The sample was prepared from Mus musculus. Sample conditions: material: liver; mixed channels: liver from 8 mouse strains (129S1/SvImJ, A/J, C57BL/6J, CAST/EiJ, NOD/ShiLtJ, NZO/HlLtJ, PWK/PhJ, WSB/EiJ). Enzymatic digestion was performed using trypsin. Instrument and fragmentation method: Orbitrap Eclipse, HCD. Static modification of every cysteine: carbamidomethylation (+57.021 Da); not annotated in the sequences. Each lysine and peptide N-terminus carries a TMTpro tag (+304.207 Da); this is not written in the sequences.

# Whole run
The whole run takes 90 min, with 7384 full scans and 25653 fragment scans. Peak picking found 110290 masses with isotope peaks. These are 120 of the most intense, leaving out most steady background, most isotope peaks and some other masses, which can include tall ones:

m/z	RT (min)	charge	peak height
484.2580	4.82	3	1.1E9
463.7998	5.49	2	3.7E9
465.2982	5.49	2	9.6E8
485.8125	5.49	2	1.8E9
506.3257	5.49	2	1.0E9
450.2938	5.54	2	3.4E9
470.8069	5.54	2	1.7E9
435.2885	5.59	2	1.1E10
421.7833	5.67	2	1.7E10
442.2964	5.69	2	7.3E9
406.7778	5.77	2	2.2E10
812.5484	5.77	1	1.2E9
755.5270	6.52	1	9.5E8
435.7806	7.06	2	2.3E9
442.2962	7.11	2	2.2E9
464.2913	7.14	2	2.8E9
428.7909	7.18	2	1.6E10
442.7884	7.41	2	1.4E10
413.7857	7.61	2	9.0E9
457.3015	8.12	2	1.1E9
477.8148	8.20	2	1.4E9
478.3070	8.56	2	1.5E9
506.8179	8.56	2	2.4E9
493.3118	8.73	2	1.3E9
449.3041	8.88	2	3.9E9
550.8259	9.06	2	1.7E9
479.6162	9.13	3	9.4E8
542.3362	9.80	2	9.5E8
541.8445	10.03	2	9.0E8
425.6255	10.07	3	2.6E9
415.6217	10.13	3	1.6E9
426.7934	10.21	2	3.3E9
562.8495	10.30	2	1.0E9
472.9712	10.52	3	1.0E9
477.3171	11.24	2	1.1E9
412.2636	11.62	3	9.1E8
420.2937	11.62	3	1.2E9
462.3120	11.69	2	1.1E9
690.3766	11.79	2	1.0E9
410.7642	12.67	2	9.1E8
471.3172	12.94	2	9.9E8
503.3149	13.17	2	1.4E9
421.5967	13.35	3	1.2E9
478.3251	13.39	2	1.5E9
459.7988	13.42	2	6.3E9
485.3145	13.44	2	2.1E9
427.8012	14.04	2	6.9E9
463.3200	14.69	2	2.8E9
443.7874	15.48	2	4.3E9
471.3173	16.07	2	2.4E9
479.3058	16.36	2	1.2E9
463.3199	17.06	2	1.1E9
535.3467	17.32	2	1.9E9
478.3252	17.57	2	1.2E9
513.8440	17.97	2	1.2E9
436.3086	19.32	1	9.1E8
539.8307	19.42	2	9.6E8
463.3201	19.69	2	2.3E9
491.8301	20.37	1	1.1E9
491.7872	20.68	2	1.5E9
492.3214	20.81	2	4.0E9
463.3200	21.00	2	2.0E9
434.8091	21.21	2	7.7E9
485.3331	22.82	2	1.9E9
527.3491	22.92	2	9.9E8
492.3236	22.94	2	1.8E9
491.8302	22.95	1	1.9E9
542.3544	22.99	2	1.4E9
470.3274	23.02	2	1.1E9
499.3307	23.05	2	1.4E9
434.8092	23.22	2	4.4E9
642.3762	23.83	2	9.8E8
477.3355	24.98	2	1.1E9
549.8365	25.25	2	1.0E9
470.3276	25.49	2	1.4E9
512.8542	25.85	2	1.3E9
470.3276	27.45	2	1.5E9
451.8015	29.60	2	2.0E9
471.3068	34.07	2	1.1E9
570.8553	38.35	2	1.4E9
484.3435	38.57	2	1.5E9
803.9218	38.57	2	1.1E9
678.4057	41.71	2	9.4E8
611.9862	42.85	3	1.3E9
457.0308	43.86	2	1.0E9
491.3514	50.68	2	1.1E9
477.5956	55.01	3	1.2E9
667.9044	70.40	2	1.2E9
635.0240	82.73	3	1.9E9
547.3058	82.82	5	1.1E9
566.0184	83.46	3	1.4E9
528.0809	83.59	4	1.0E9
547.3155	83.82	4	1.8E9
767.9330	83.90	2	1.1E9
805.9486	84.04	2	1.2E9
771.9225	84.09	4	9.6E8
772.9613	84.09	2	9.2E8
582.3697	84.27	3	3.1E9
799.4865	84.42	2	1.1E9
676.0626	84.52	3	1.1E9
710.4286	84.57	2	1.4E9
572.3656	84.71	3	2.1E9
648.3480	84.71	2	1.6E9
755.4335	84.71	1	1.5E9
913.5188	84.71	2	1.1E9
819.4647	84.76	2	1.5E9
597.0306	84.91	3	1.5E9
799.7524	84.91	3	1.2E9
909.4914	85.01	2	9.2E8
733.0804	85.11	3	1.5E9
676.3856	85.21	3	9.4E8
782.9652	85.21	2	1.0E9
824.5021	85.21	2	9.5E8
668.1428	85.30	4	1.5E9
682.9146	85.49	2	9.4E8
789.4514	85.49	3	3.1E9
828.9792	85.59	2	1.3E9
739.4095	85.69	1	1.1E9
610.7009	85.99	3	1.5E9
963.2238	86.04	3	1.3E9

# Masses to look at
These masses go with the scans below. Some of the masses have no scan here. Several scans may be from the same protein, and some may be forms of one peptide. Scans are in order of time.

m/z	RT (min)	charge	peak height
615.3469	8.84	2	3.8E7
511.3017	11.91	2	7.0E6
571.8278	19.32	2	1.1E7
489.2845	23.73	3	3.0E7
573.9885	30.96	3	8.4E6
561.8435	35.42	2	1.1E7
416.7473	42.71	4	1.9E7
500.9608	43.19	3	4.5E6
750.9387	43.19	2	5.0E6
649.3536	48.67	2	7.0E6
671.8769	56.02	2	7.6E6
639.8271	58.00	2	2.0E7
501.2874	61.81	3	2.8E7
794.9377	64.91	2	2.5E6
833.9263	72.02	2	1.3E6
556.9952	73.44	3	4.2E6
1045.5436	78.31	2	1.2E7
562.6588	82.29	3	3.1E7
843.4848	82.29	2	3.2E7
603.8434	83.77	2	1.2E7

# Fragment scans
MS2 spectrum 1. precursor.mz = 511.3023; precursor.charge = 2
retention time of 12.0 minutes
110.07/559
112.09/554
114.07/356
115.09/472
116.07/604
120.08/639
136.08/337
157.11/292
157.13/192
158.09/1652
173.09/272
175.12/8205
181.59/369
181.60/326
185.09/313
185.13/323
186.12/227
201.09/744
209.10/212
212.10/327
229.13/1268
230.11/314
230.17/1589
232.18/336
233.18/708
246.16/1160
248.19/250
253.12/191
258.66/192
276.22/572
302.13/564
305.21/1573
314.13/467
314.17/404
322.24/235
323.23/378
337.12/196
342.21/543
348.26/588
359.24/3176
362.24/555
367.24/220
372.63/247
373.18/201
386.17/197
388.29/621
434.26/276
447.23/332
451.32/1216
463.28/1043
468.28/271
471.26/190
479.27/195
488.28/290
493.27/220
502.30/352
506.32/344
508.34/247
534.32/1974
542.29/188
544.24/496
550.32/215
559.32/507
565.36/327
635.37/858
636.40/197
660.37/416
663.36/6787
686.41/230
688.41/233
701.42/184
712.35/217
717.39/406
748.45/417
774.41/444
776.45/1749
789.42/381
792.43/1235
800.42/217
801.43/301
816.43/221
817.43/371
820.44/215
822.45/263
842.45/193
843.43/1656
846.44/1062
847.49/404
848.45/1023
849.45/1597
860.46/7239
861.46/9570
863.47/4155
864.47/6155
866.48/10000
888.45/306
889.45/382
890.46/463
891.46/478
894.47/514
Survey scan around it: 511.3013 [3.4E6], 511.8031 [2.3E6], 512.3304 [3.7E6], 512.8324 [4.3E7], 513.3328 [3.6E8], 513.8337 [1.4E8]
Rank 1: GTAELAR
Reliability: near certain, 99%
Ions assigned: 175.12 [y1] | 246.16 [y2] | 359.24 [y3] | 488.28 [y4] | 559.32 [y5] | 660.37 [y6] | 362.24 [b1] | 463.28 [b2] | 534.32 [b3] | 663.36 [b4] | 776.45 [b5] | 847.49 [b6] | 157.11 [y1-18] | 158.09 [y1-17] | 229.13 [y2-17] | 342.21 [y3-17] | 471.26 [y4-17] | 542.29 [y5-17] | 506.32 [a3] | 635.37 [a4] | 748.45 [a5] | 502.30 [p-18(2+)] | 302.13 [internal TAE] | 314.17 [internal AEL] | 112.09 [imm R-17] | 305.21 [tag ion]

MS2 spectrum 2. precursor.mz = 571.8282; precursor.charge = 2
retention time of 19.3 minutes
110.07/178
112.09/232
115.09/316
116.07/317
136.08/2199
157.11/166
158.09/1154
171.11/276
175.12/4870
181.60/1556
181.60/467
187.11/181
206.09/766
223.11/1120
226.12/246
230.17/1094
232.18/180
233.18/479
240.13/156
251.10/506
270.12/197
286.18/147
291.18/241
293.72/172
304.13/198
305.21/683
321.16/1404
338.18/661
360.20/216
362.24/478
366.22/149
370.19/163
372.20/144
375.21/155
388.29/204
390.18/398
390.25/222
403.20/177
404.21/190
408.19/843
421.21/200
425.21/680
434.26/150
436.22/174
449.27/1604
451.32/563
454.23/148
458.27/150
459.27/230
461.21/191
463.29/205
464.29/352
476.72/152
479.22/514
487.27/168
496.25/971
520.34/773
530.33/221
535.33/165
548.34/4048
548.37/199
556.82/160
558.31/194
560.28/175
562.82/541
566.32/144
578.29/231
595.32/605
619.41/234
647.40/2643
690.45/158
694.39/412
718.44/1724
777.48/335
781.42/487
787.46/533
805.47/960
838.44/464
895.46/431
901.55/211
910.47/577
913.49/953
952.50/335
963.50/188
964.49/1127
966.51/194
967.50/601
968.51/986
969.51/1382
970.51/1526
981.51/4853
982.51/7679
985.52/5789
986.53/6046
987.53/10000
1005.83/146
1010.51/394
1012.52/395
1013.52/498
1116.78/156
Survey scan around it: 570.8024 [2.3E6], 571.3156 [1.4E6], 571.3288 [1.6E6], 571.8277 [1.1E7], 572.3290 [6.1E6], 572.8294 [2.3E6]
Rank 1: GSVVASYR
Reliability: near certain, 99%
Ions assigned: 175.12 [y1] | 338.18 [y2] | 425.21 [y3] | 496.25 [y4] | 595.32 [y5] | 694.39 [y6] | 781.42 [y7] | 362.24 [b1] | 449.27 [b2] | 548.34 [b3] | 647.40 [b4] | 718.44 [b5] | 805.47 [b6] | 157.11 [y1-18] | 158.09 [y1-17] | 321.16 [y2-17] | 408.19 [y3-17] | 479.22 [y4-17] | 578.29 [y5-17] | 530.33 [b3-18] | 787.46 [b6-18] | 520.34 [a3] | 619.41 [a4] | 690.45 [a5] | 777.48 [a6] | 562.82 [p-18(2+)] | 286.18 [internal SVV] | 421.21 [internal VASY] | 112.09 [imm R-17] | 136.08 [imm Y] | 305.21 [tag ion]

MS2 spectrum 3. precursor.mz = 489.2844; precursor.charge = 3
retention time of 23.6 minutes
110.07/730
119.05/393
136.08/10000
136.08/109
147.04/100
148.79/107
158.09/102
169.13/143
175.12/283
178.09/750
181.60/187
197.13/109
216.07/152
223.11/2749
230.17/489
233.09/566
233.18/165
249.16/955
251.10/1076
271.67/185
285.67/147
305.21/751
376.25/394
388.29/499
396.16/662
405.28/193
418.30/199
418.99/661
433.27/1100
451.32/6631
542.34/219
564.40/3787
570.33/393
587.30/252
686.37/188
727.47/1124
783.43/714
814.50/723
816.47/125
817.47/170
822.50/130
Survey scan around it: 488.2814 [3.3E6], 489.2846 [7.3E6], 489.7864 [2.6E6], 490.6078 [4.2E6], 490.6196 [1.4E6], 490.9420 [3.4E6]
Rank 1: QHLPVFQHR
Reliability: very likely, 90%
Ions assigned: 175.12 [y1] | 587.30 [y4] | 686.37 [y5] | 783.43 [y6] | 433.27 [b1] | 570.33 [b2] | 285.67 [b2(2+)] | 158.09 [y1-17] | 405.28 [a1] | 542.34 [a2] | 110.07 [imm H] | 305.21 [tag ion]

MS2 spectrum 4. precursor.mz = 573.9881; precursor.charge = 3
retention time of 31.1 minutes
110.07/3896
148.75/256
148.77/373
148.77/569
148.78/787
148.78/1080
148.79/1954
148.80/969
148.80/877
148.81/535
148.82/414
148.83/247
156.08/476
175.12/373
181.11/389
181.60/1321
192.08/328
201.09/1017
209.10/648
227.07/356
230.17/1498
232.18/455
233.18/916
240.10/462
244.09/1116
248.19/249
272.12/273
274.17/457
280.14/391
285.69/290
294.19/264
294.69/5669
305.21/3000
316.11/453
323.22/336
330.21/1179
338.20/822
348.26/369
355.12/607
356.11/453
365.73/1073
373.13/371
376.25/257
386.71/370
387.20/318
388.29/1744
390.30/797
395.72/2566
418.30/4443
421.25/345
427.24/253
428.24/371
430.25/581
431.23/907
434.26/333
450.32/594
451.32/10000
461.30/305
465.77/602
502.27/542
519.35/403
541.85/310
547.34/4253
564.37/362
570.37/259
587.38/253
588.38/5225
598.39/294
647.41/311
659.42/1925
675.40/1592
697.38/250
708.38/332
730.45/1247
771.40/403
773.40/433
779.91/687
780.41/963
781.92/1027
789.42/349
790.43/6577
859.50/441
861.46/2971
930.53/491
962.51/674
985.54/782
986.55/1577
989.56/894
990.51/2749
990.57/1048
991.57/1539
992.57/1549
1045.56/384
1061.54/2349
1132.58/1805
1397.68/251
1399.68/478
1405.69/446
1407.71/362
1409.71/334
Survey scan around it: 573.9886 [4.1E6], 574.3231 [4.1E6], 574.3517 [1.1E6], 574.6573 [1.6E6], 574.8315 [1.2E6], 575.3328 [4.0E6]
Rank 1: LEQDAEAAHK
Reliability: near certain, 99%
Ions assigned: 451.32 [y1] | 588.38 [y2] | 294.69 [y2(2+)] | 659.42 [y3] | 330.21 [y3(2+)] | 730.45 [y4] | 365.73 [y4(2+)] | 859.50 [y5] | 430.25 [y5(2+)] | 930.53 [y6] | 465.77 [y6(2+)] | 1045.56 [y7] | 418.30 [b1] | 547.34 [b2] | 675.40 [b3] | 790.43 [b4] | 861.46 [b5] | 990.51 [b6] | 1061.54 [b7] | 1132.58 [b8] | 570.37 [y2-18] | 421.25 [y5-18(2+)] | 773.40 [b4-17] | 390.30 [a1] | 519.35 [a2] | 647.41 [a3] | 962.51 [a6] | 181.11 [internal AH-28] | 201.09 [internal AE] | 209.10 [internal AH] | 244.09 [internal QD] | 272.12 [internal AEA] | 280.14 [internal AAH] | 316.11 [internal DAE] | 355.12 [internal EQD-18] | 373.13 [internal EQD] | 110.07 [imm H] | 305.21 [tag ion]

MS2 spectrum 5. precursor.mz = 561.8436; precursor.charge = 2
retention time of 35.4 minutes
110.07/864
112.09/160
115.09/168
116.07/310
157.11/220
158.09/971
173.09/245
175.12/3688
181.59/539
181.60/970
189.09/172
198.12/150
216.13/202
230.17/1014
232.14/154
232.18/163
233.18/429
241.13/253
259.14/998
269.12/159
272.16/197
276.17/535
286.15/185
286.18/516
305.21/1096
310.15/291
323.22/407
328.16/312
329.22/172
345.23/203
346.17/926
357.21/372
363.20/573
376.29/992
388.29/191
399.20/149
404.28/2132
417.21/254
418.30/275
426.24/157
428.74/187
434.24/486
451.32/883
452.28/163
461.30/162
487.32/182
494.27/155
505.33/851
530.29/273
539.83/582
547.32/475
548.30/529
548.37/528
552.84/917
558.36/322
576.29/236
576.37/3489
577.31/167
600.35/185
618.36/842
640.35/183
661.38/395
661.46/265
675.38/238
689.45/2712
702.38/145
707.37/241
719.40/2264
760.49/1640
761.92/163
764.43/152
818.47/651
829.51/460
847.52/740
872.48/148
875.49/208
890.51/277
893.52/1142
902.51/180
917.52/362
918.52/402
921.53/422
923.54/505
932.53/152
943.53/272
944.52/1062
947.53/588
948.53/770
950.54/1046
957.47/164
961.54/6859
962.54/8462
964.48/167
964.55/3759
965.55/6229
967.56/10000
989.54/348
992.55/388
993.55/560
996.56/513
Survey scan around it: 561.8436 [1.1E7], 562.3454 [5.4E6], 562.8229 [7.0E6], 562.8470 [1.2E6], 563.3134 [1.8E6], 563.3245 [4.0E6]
Rank 1: VTALASTR
Reliability: near certain, 99%
Ions assigned: 175.12 [y1] | 276.17 [y2] | 363.20 [y3] | 434.24 [y4] | 547.32 [y5] | 618.36 [y6] | 719.40 [y7] | 404.28 [b1] | 505.33 [b2] | 576.37 [b3] | 689.45 [b4] | 760.49 [b5] | 847.52 [b6] | 157.11 [y1-18] | 158.09 [y1-17] | 259.14 [y2-17] | 346.17 [y3-17] | 417.21 [y4-17] | 530.29 [y5-17] | 702.38 [y7-17] | 487.32 [b2-18] | 558.36 [b3-18] | 829.51 [b6-18] | 376.29 [a1] | 548.37 [a3] | 661.46 [a4] | 552.84 [p-18(2+)] | 272.16 [internal LAS] | 286.18 [internal TAL] | 357.21 [internal TALA] | 112.09 [imm R-17] | 305.21 [tag ion]

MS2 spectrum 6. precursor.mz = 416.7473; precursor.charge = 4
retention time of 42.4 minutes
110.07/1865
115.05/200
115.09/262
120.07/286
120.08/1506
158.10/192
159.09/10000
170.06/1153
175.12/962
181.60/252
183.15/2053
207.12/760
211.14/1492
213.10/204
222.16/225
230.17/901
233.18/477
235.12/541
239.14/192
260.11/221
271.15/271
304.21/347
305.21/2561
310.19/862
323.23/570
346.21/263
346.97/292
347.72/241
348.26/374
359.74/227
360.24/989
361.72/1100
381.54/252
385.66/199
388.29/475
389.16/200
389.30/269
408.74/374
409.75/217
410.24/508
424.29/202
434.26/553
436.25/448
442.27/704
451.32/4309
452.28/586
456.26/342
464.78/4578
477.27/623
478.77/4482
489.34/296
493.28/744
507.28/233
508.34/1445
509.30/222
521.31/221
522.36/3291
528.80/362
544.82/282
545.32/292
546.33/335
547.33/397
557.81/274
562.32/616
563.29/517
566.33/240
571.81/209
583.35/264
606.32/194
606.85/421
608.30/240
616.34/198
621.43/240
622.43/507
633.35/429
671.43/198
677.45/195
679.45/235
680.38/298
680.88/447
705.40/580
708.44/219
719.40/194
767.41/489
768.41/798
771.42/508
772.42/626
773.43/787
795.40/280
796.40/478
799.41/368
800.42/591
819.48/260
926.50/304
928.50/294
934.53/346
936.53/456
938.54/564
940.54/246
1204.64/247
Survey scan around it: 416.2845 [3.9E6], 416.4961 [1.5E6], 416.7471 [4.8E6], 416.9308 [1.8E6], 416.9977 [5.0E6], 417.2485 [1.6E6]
Rank 1: FGGRPHWAK
Reliability: near certain, 99%
Ions assigned: 451.32 [y1] | 522.36 [y2] | 708.44 [y3] | 606.85 [y8(2+)] | 452.28 [b1] | 509.30 [b2] | 566.33 [b3] | 361.72 [b4(2+)] | 819.48 [b5] | 410.24 [b5(2+)] | 478.77 [b6(2+)] | 571.81 [b7(2+)] | 381.54 [b7(3+)] | 346.21 [y3-17(2+)] | 705.40 [b4-17] | 563.29 [b7-17(2+)] | 424.29 [a1] | 207.12 [internal PH-28] | 235.12 [internal PH] | 271.15 [internal GGR] | 110.07 [imm H] | 120.08 [imm F] | 159.09 [imm W] | 305.21 [tag ion]

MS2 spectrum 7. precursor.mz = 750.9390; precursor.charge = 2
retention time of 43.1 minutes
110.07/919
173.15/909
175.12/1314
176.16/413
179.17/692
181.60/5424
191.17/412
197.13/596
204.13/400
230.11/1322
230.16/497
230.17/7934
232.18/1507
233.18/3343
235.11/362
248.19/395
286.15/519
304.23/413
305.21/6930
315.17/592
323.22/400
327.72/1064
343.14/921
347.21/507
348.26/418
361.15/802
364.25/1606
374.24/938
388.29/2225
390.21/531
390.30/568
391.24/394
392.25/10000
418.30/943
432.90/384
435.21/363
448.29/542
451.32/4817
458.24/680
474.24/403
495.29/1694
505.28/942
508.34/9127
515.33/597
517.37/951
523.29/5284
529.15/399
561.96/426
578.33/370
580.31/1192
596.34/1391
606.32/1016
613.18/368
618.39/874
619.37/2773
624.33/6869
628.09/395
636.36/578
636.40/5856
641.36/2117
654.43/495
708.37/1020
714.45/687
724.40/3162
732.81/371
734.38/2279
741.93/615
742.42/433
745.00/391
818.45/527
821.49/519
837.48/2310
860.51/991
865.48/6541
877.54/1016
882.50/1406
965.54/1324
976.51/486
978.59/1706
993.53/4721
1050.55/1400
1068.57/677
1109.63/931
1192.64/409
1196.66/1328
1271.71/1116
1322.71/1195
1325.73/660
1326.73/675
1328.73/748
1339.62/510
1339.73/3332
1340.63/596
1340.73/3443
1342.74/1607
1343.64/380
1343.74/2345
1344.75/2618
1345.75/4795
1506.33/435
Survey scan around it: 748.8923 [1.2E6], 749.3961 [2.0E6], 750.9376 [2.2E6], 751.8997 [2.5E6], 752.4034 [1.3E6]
Rank 1: SMTQLQGK
Reliability: near certain, 99%
Ions assigned: 451.32 [y1] | 508.34 [y2] | 636.40 [y3] | 877.54 [y5] | 978.59 [y6] | 1109.63 [y7] | 392.25 [b1] | 523.29 [b2] | 624.33 [b3] | 865.48 [b5] | 993.53 [b6] | 1050.55 [b7] | 618.39 [y3-18] | 619.37 [y3-17] | 860.51 [y5-17] | 505.28 [b2-18] | 606.32 [b3-18] | 734.38 [b4-18] | 976.51 [b6-17] | 364.25 [a1] | 495.29 [a2] | 596.34 [a3] | 837.48 [a5] | 965.54 [a6] | 741.93 [p-18(2+)] | 742.42 [p-17(2+)] | 230.11 [internal TQ] | 343.14 [internal MTQ-18] | 361.15 [internal MTQ] | 474.24 [internal MTQL] | 305.21 [tag ion]

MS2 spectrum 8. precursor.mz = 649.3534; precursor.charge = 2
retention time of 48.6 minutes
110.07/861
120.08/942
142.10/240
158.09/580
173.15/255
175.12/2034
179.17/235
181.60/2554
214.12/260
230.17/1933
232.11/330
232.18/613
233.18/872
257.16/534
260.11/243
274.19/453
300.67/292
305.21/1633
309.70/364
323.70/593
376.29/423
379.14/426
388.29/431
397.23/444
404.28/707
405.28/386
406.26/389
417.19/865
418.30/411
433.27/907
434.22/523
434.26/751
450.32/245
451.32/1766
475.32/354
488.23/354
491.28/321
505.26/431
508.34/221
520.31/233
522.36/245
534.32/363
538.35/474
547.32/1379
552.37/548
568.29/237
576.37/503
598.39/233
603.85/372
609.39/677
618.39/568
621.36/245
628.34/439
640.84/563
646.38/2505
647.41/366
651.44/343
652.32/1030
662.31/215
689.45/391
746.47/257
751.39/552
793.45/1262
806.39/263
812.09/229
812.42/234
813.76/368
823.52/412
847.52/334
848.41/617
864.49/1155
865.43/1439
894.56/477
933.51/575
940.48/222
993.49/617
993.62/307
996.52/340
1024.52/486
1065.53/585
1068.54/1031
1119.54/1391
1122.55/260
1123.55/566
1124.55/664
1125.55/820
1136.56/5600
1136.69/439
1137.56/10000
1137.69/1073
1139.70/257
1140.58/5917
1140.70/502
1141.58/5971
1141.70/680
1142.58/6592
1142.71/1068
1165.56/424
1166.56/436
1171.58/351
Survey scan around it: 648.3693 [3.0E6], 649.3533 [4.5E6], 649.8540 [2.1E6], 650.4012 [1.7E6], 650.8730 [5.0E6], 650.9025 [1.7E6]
Rank 1: QNVFACVR
Reliability: near certain, 99%
Ions assigned: 175.12 [y1] | 274.19 [y2] | 434.22 [y3] | 505.26 [y4] | 652.32 [y5] | 751.39 [y6] | 865.43 [y7] | 433.27 [b1] | 547.32 [b2] | 646.38 [b3] | 793.45 [b4] | 864.49 [b5] | 1024.52 [b6] | 158.09 [y1-17] | 257.16 [y2-17] | 417.19 [y3-17] | 488.23 [y4-17] | 848.41 [y7-17] | 405.28 [a1] | 618.39 [a3] | 996.52 [a6] | 640.84 [p-17(2+)] | 379.14 [internal FAC] | 120.08 [imm F] | 305.21 [tag ion]

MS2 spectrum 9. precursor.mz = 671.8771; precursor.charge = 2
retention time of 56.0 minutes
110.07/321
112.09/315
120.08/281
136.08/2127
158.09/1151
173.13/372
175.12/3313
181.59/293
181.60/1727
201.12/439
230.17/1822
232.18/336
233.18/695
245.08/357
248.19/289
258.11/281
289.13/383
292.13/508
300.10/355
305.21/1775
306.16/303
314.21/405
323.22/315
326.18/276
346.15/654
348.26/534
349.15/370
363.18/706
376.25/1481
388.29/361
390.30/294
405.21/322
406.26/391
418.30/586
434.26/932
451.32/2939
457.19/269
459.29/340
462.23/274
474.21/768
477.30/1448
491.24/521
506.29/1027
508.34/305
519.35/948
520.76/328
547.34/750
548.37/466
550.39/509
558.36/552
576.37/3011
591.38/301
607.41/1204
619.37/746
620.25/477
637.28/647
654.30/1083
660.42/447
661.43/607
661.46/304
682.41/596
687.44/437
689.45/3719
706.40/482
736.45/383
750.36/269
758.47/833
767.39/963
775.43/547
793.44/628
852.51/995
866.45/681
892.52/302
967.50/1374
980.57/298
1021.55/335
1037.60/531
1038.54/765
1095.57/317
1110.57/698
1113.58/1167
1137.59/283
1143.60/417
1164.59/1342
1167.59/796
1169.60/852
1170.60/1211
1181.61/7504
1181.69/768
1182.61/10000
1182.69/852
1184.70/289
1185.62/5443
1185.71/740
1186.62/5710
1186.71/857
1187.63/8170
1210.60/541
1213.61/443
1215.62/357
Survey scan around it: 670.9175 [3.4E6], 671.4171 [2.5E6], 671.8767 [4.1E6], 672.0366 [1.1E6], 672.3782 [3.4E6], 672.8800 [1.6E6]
Rank 1: ATVLYQGMR
Reliability: near certain, 99%
Ions assigned: 175.12 [y1] | 306.16 [y2] | 363.18 [y3] | 491.24 [y4] | 654.30 [y5] | 767.39 [y6] | 866.45 [y7] | 967.50 [y8] | 376.25 [b1] | 477.30 [b2] | 576.37 [b3] | 689.45 [b4] | 852.51 [b5] | 980.57 [b6] | 1037.60 [b7] | 158.09 [y1-17] | 289.13 [y2-17] | 346.15 [y3-17] | 474.21 [y4-17] | 637.28 [y5-17] | 750.36 [y6-17] | 459.29 [b2-18] | 558.36 [b3-18] | 348.26 [a1] | 548.37 [a3] | 661.46 [a4] | 314.21 [internal TVL] | 349.15 [internal YQG] | 405.21 [internal LYQ] | 462.23 [internal LYQG] | 112.09 [imm R-17] | 136.08 [imm Y] | 305.21 [tag ion]

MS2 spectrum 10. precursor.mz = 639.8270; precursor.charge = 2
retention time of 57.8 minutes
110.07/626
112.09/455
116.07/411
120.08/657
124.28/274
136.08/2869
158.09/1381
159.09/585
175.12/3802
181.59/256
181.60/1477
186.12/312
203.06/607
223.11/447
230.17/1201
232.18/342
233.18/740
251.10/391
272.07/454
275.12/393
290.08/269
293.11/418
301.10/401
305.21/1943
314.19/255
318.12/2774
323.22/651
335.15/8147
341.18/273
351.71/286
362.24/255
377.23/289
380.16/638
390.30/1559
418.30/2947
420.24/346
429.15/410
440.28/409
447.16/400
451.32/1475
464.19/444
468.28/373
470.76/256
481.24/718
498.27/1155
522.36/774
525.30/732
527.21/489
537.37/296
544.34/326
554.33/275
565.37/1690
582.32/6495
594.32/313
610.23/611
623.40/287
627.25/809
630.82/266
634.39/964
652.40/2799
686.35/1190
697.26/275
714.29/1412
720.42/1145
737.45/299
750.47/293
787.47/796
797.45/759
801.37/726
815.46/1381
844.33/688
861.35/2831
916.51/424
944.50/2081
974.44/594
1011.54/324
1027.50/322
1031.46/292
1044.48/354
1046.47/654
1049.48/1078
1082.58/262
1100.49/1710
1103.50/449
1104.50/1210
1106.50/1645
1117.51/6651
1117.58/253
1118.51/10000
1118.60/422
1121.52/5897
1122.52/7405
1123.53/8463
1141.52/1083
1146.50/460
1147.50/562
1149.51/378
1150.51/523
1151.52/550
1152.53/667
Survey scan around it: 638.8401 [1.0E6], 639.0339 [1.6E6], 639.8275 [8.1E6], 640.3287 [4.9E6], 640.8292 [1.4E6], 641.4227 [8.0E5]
Rank 1: IFSYECR
Reliability: near certain, 99%
Ions assigned: 175.12 [y1] | 335.15 [y2] | 464.19 [y3] | 627.25 [y4] | 714.29 [y5] | 861.35 [y6] | 418.30 [b1] | 565.37 [b2] | 652.40 [b3] | 815.46 [b4] | 944.50 [b5] | 158.09 [y1-17] | 318.12 [y2-17] | 447.16 [y3-17] | 610.23 [y4-17] | 697.26 [y5-17] | 844.33 [y6-17] | 634.39 [b3-18] | 797.45 [b4-18] | 390.30 [a1] | 537.37 [a2] | 787.47 [a4] | 916.51 [a5] | 630.82 [p-18(2+)] | 527.21 [internal FSYE] | 112.09 [imm R-17] | 120.08 [imm F] | 136.08 [imm Y] | 305.21 [tag ion]

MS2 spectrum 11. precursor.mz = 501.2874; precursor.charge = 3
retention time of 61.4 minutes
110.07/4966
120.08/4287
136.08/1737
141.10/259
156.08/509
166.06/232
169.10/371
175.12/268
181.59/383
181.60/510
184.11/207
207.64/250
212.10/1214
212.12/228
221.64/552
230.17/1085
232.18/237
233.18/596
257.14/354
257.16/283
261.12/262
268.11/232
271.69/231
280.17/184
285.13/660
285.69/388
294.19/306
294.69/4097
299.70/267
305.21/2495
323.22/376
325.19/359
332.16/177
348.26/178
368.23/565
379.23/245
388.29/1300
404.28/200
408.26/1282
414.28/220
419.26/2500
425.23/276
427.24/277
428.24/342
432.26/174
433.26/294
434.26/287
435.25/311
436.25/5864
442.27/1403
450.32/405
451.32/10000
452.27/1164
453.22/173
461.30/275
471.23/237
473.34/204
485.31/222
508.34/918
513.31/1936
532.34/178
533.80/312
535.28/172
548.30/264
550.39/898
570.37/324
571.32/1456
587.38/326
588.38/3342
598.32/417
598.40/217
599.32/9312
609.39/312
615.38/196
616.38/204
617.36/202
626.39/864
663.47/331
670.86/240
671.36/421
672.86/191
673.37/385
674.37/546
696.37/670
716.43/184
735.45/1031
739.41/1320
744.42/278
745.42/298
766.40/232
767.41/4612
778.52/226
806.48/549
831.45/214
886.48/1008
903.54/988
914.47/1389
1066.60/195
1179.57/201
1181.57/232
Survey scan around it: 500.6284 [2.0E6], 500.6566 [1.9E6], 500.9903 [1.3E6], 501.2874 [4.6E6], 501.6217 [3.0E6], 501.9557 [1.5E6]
Rank 1: MYPAFHK
Reliability: near certain, 99%
Ions assigned: 451.32 [y1] | 588.38 [y2] | 294.69 [y2(2+)] | 735.45 [y3] | 368.23 [y3(2+)] | 806.48 [y4] | 903.54 [y5] | 452.27 [y5(2+)] | 1066.60 [y6] | 533.80 [y6(2+)] | 436.25 [b1] | 599.32 [b2] | 696.37 [b3] | 767.41 [b4] | 914.47 [b5] | 570.37 [y2-18] | 408.26 [a1] | 571.32 [a2] | 739.41 [a4] | 886.48 [a5] | 141.10 [internal PA-28] | 169.10 [internal PA] | 257.14 [internal FH-28] | 261.12 [internal YP] | 285.13 [internal FH] | 332.16 [internal YPA] | 453.22 [internal PAFH] | 110.07 [imm H] | 120.08 [imm F] | 136.08 [imm Y] | 305.21 [tag ion]

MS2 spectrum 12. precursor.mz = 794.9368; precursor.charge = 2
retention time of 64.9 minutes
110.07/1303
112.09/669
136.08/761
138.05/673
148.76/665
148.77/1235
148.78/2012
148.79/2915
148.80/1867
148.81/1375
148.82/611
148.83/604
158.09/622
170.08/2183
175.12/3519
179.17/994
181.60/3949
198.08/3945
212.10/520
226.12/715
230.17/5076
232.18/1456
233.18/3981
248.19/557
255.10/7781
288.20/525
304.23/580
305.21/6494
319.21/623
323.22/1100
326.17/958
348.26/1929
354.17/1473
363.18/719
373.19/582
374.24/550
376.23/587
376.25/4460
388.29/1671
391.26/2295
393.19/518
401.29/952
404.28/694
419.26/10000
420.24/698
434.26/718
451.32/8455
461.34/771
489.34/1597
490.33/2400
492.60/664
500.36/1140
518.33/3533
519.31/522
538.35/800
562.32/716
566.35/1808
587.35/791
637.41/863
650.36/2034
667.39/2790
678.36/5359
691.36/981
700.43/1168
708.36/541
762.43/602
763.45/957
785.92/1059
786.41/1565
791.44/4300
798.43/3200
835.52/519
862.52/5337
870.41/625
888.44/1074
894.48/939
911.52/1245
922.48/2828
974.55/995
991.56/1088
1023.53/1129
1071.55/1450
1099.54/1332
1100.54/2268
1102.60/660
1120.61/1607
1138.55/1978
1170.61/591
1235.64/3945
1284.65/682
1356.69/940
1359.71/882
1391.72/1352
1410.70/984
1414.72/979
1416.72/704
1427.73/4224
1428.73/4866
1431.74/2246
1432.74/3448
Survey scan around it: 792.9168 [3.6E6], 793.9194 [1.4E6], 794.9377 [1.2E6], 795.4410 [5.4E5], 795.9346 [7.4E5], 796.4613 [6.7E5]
Rank 1: NVCLMTDK
Reliability: near certain, 99%
Ions assigned: 451.32 [y1] | 566.35 [y2] | 667.39 [y3] | 798.43 [y4] | 911.52 [y5] | 1071.55 [y6] | 1170.61 [y7] | 419.26 [b1] | 518.33 [b2] | 678.36 [b3] | 791.44 [b4] | 922.48 [b5] | 1023.53 [b6] | 1138.55 [b7] | 391.26 [a1] | 490.33 [a2] | 650.36 [a3] | 763.45 [a4] | 894.48 [a5] | 373.19 [internal VCL] | 305.21 [tag ion]

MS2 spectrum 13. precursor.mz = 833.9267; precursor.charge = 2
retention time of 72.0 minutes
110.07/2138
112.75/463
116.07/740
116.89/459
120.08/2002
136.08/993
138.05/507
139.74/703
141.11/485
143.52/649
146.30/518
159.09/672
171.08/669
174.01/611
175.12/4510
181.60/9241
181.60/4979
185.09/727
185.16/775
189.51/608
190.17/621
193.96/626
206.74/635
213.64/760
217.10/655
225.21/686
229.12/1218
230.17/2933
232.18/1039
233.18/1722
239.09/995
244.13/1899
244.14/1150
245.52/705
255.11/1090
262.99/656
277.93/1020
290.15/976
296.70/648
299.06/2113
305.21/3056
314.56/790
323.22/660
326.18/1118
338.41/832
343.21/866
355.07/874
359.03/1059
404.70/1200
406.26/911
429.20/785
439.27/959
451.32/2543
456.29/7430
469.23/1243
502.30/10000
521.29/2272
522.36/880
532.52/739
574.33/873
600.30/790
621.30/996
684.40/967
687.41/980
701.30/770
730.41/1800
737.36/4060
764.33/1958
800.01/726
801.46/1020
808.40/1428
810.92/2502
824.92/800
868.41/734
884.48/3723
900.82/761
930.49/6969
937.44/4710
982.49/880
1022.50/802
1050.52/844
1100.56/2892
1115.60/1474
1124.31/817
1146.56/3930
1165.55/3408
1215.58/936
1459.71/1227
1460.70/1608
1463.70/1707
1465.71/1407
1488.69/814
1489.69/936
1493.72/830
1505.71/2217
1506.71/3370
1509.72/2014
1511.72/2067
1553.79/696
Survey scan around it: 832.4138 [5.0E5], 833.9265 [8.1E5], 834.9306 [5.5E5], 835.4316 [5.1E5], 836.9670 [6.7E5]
Rank 1: TDTDAELDLVS[Formyl]R
Reliability: very likely, 90%
Ions assigned: 175.12 [y1] | 290.15 [y2] | 502.30 [y4] | 730.41 [y6] | 930.49 [y8] | 1146.56 [y10] | 406.26 [b1] | 521.29 [b2] | 737.36 [b4] | 808.40 [b5] | 937.44 [b6] | 1050.52 [b7] | 1165.55 [b8] | 600.30 [y5-17] | 824.92 [p-18(2+)] | 429.20 [internal DAEL] | 305.21 [tag ion]

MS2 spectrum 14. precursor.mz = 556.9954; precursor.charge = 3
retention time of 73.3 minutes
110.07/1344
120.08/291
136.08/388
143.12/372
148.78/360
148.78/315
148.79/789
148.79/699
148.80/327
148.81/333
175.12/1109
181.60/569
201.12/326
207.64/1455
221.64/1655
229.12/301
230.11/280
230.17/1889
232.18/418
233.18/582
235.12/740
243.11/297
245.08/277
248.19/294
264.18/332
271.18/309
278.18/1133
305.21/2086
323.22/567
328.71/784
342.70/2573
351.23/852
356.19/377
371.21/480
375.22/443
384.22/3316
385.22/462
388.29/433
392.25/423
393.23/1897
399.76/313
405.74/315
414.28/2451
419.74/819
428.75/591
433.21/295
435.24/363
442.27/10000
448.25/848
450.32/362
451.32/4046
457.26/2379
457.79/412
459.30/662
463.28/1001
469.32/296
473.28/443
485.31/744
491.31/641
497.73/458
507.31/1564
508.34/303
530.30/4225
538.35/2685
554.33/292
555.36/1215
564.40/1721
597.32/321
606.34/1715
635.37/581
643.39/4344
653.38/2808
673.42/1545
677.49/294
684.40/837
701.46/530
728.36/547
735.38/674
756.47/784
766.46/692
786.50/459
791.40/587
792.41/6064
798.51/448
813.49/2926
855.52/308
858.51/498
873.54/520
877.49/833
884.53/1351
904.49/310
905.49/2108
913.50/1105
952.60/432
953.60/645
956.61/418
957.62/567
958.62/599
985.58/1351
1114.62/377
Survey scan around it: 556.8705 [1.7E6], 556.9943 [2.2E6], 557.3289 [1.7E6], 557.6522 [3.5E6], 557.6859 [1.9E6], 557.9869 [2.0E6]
Rank 1: HLETAGILGANIR
Reliability: near certain, 99%
Ions assigned: 175.12 [y1] | 473.28 [y4] | 530.30 [y5] | 643.39 [y6] | 756.47 [y7] | 813.49 [y8] | 884.53 [y9] | 985.58 [y10] | 1114.62 [y11] | 442.27 [b1] | 221.64 [b1(2+)] | 555.36 [b2] | 278.18 [b2(2+)] | 684.40 [b3] | 342.70 [b3(2+)] | 393.23 [b4(2+)] | 428.75 [b5(2+)] | 913.50 [b6] | 457.26 [b6(2+)] | 271.18 [y2-17] | 385.22 [y3-17] | 384.22 [b4-18(2+)] | 419.74 [b5-18(2+)] | 448.25 [b6-18(2+)] | 414.28 [a1] | 230.11 [internal TAG] | 243.11 [internal GAN] | 356.19 [internal LGAN] | 110.07 [imm H] | 305.21 [tag ion]
Another precursor seems to contribute: SVDEGLLDSK (3+, m/z 557.65): 451.32 [y1] | 491.31 [b2] | 538.35 [y2] | 606.34 [b3] | 653.38 [y3] | 735.38 [b4] | 766.46 [y4] | 792.41 [b5] | 905.49 [b6]

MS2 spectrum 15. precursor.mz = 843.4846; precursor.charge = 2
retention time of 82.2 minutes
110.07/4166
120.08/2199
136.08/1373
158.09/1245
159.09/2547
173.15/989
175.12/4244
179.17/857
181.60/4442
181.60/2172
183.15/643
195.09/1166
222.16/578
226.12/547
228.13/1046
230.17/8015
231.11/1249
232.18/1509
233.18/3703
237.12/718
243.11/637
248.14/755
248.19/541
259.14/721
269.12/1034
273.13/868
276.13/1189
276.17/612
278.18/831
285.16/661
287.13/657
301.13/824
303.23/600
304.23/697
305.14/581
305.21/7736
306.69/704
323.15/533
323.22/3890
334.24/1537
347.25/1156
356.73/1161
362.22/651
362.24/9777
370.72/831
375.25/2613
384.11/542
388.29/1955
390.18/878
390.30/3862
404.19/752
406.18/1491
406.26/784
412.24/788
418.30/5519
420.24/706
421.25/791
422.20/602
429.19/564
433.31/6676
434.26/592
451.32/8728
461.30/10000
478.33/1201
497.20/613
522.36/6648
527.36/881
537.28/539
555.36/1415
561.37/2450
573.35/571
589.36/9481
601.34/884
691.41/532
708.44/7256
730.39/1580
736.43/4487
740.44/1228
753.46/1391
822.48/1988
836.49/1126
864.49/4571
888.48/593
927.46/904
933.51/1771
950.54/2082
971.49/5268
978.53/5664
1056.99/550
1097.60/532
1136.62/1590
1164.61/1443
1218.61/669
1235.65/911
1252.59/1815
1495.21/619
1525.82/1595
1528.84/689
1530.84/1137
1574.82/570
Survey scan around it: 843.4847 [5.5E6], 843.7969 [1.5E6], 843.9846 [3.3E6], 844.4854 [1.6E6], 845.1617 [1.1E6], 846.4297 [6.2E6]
Rank 1: GVQFQNWAK
Reliability: near certain, 99%
Ions assigned: 451.32 [y1] | 522.36 [y2] | 708.44 [y3] | 822.48 [y4] | 950.54 [y5] | 1097.60 [y6] | 362.24 [b1] | 461.30 [b2] | 589.36 [b3] | 736.43 [b4] | 864.49 [b5] | 978.53 [b6] | 1164.61 [b7] | 1235.65 [b8] | 691.41 [y3-17] | 933.51 [y5-17] | 1218.61 [b8-17] | 334.24 [a1] | 433.31 [a2] | 561.37 [a3] | 836.49 [a5] | 1136.62 [a7] | 228.13 [internal VQ] | 243.11 [internal QN] | 248.14 [internal QF-28] | 273.13 [internal NW-28] | 276.13 [internal QF] | 301.13 [internal NW] | 390.18 [internal FQN] | 404.19 [internal QFQ] | 429.19 [internal QNW] | 120.08 [imm F] | 159.09 [imm W] | 305.21 [tag ion]

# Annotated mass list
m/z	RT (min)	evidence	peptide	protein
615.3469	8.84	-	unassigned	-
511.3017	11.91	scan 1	GTAELAR	Prodh2 (or a close relative)
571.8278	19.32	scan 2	GSVVASYR	Nit1
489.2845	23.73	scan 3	QHLPVFQHR	Nit1
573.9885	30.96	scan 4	LEQDAEAAHK	Prodh2
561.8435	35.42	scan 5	VTALASTR	Prodh2
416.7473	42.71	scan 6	FGGRPHWAK	Gulo
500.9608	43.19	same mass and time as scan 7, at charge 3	SMTQLQGK	Prodh2
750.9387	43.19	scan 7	SMTQLQGK	Prodh2
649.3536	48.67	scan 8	QNVFACVR	Mthfd1
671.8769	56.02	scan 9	ATVLYQGMR	Apoh
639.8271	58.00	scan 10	IFSYECR	Gulo
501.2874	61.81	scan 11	MYPAFHK	Gulo
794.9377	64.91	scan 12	NVCLMTDK	Adhfe1
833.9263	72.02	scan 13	TDTDAELDLVS[Formyl]R	Mthfd1
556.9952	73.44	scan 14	HLETAGILGANIR	Adhfe1
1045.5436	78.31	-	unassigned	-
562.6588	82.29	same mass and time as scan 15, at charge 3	GVQFQNWAK	Gulo
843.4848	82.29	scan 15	GVQFQNWAK	Gulo
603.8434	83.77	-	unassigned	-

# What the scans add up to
- Scans 1, 4, 5 and 7: 4 peptides of Hydroxyproline dehydrogenase (Prodh2, Q8VCZ9). These scans cover residues 33-39, 161-168, 284-293 and 313-320 of its 456 residues. 1 of the peptides could also come from a close relative.
- Scans 2 and 3: 2 peptides of Deaminated glutathione amidase (Nit1, Q8VDK1). These scans cover residues 149-156 and 302-310 of its 323 residues.
- Scans 6, 10, 11 and 15: 4 peptides of L-gulonolactone oxidase (Gulo, P58710). These scans cover residues 7-15, 295-301, 390-398 and 410-416 of its 440 residues.
- Scans 8 and 13: 2 peptides of C-1-tetrahydrofolate synthase, cytoplasmic (Mthfd1, Q922D8). These scans cover residues 403-410 and 761-772 of its 935 residues.
- Scans 12 and 14: 2 peptides of Hydroxyacid-oxoacid transhydrogenase, mitochondrial (Adhfe1, Q8R0N6). These scans cover residues 73-80 and 378-390 of its 465 residues.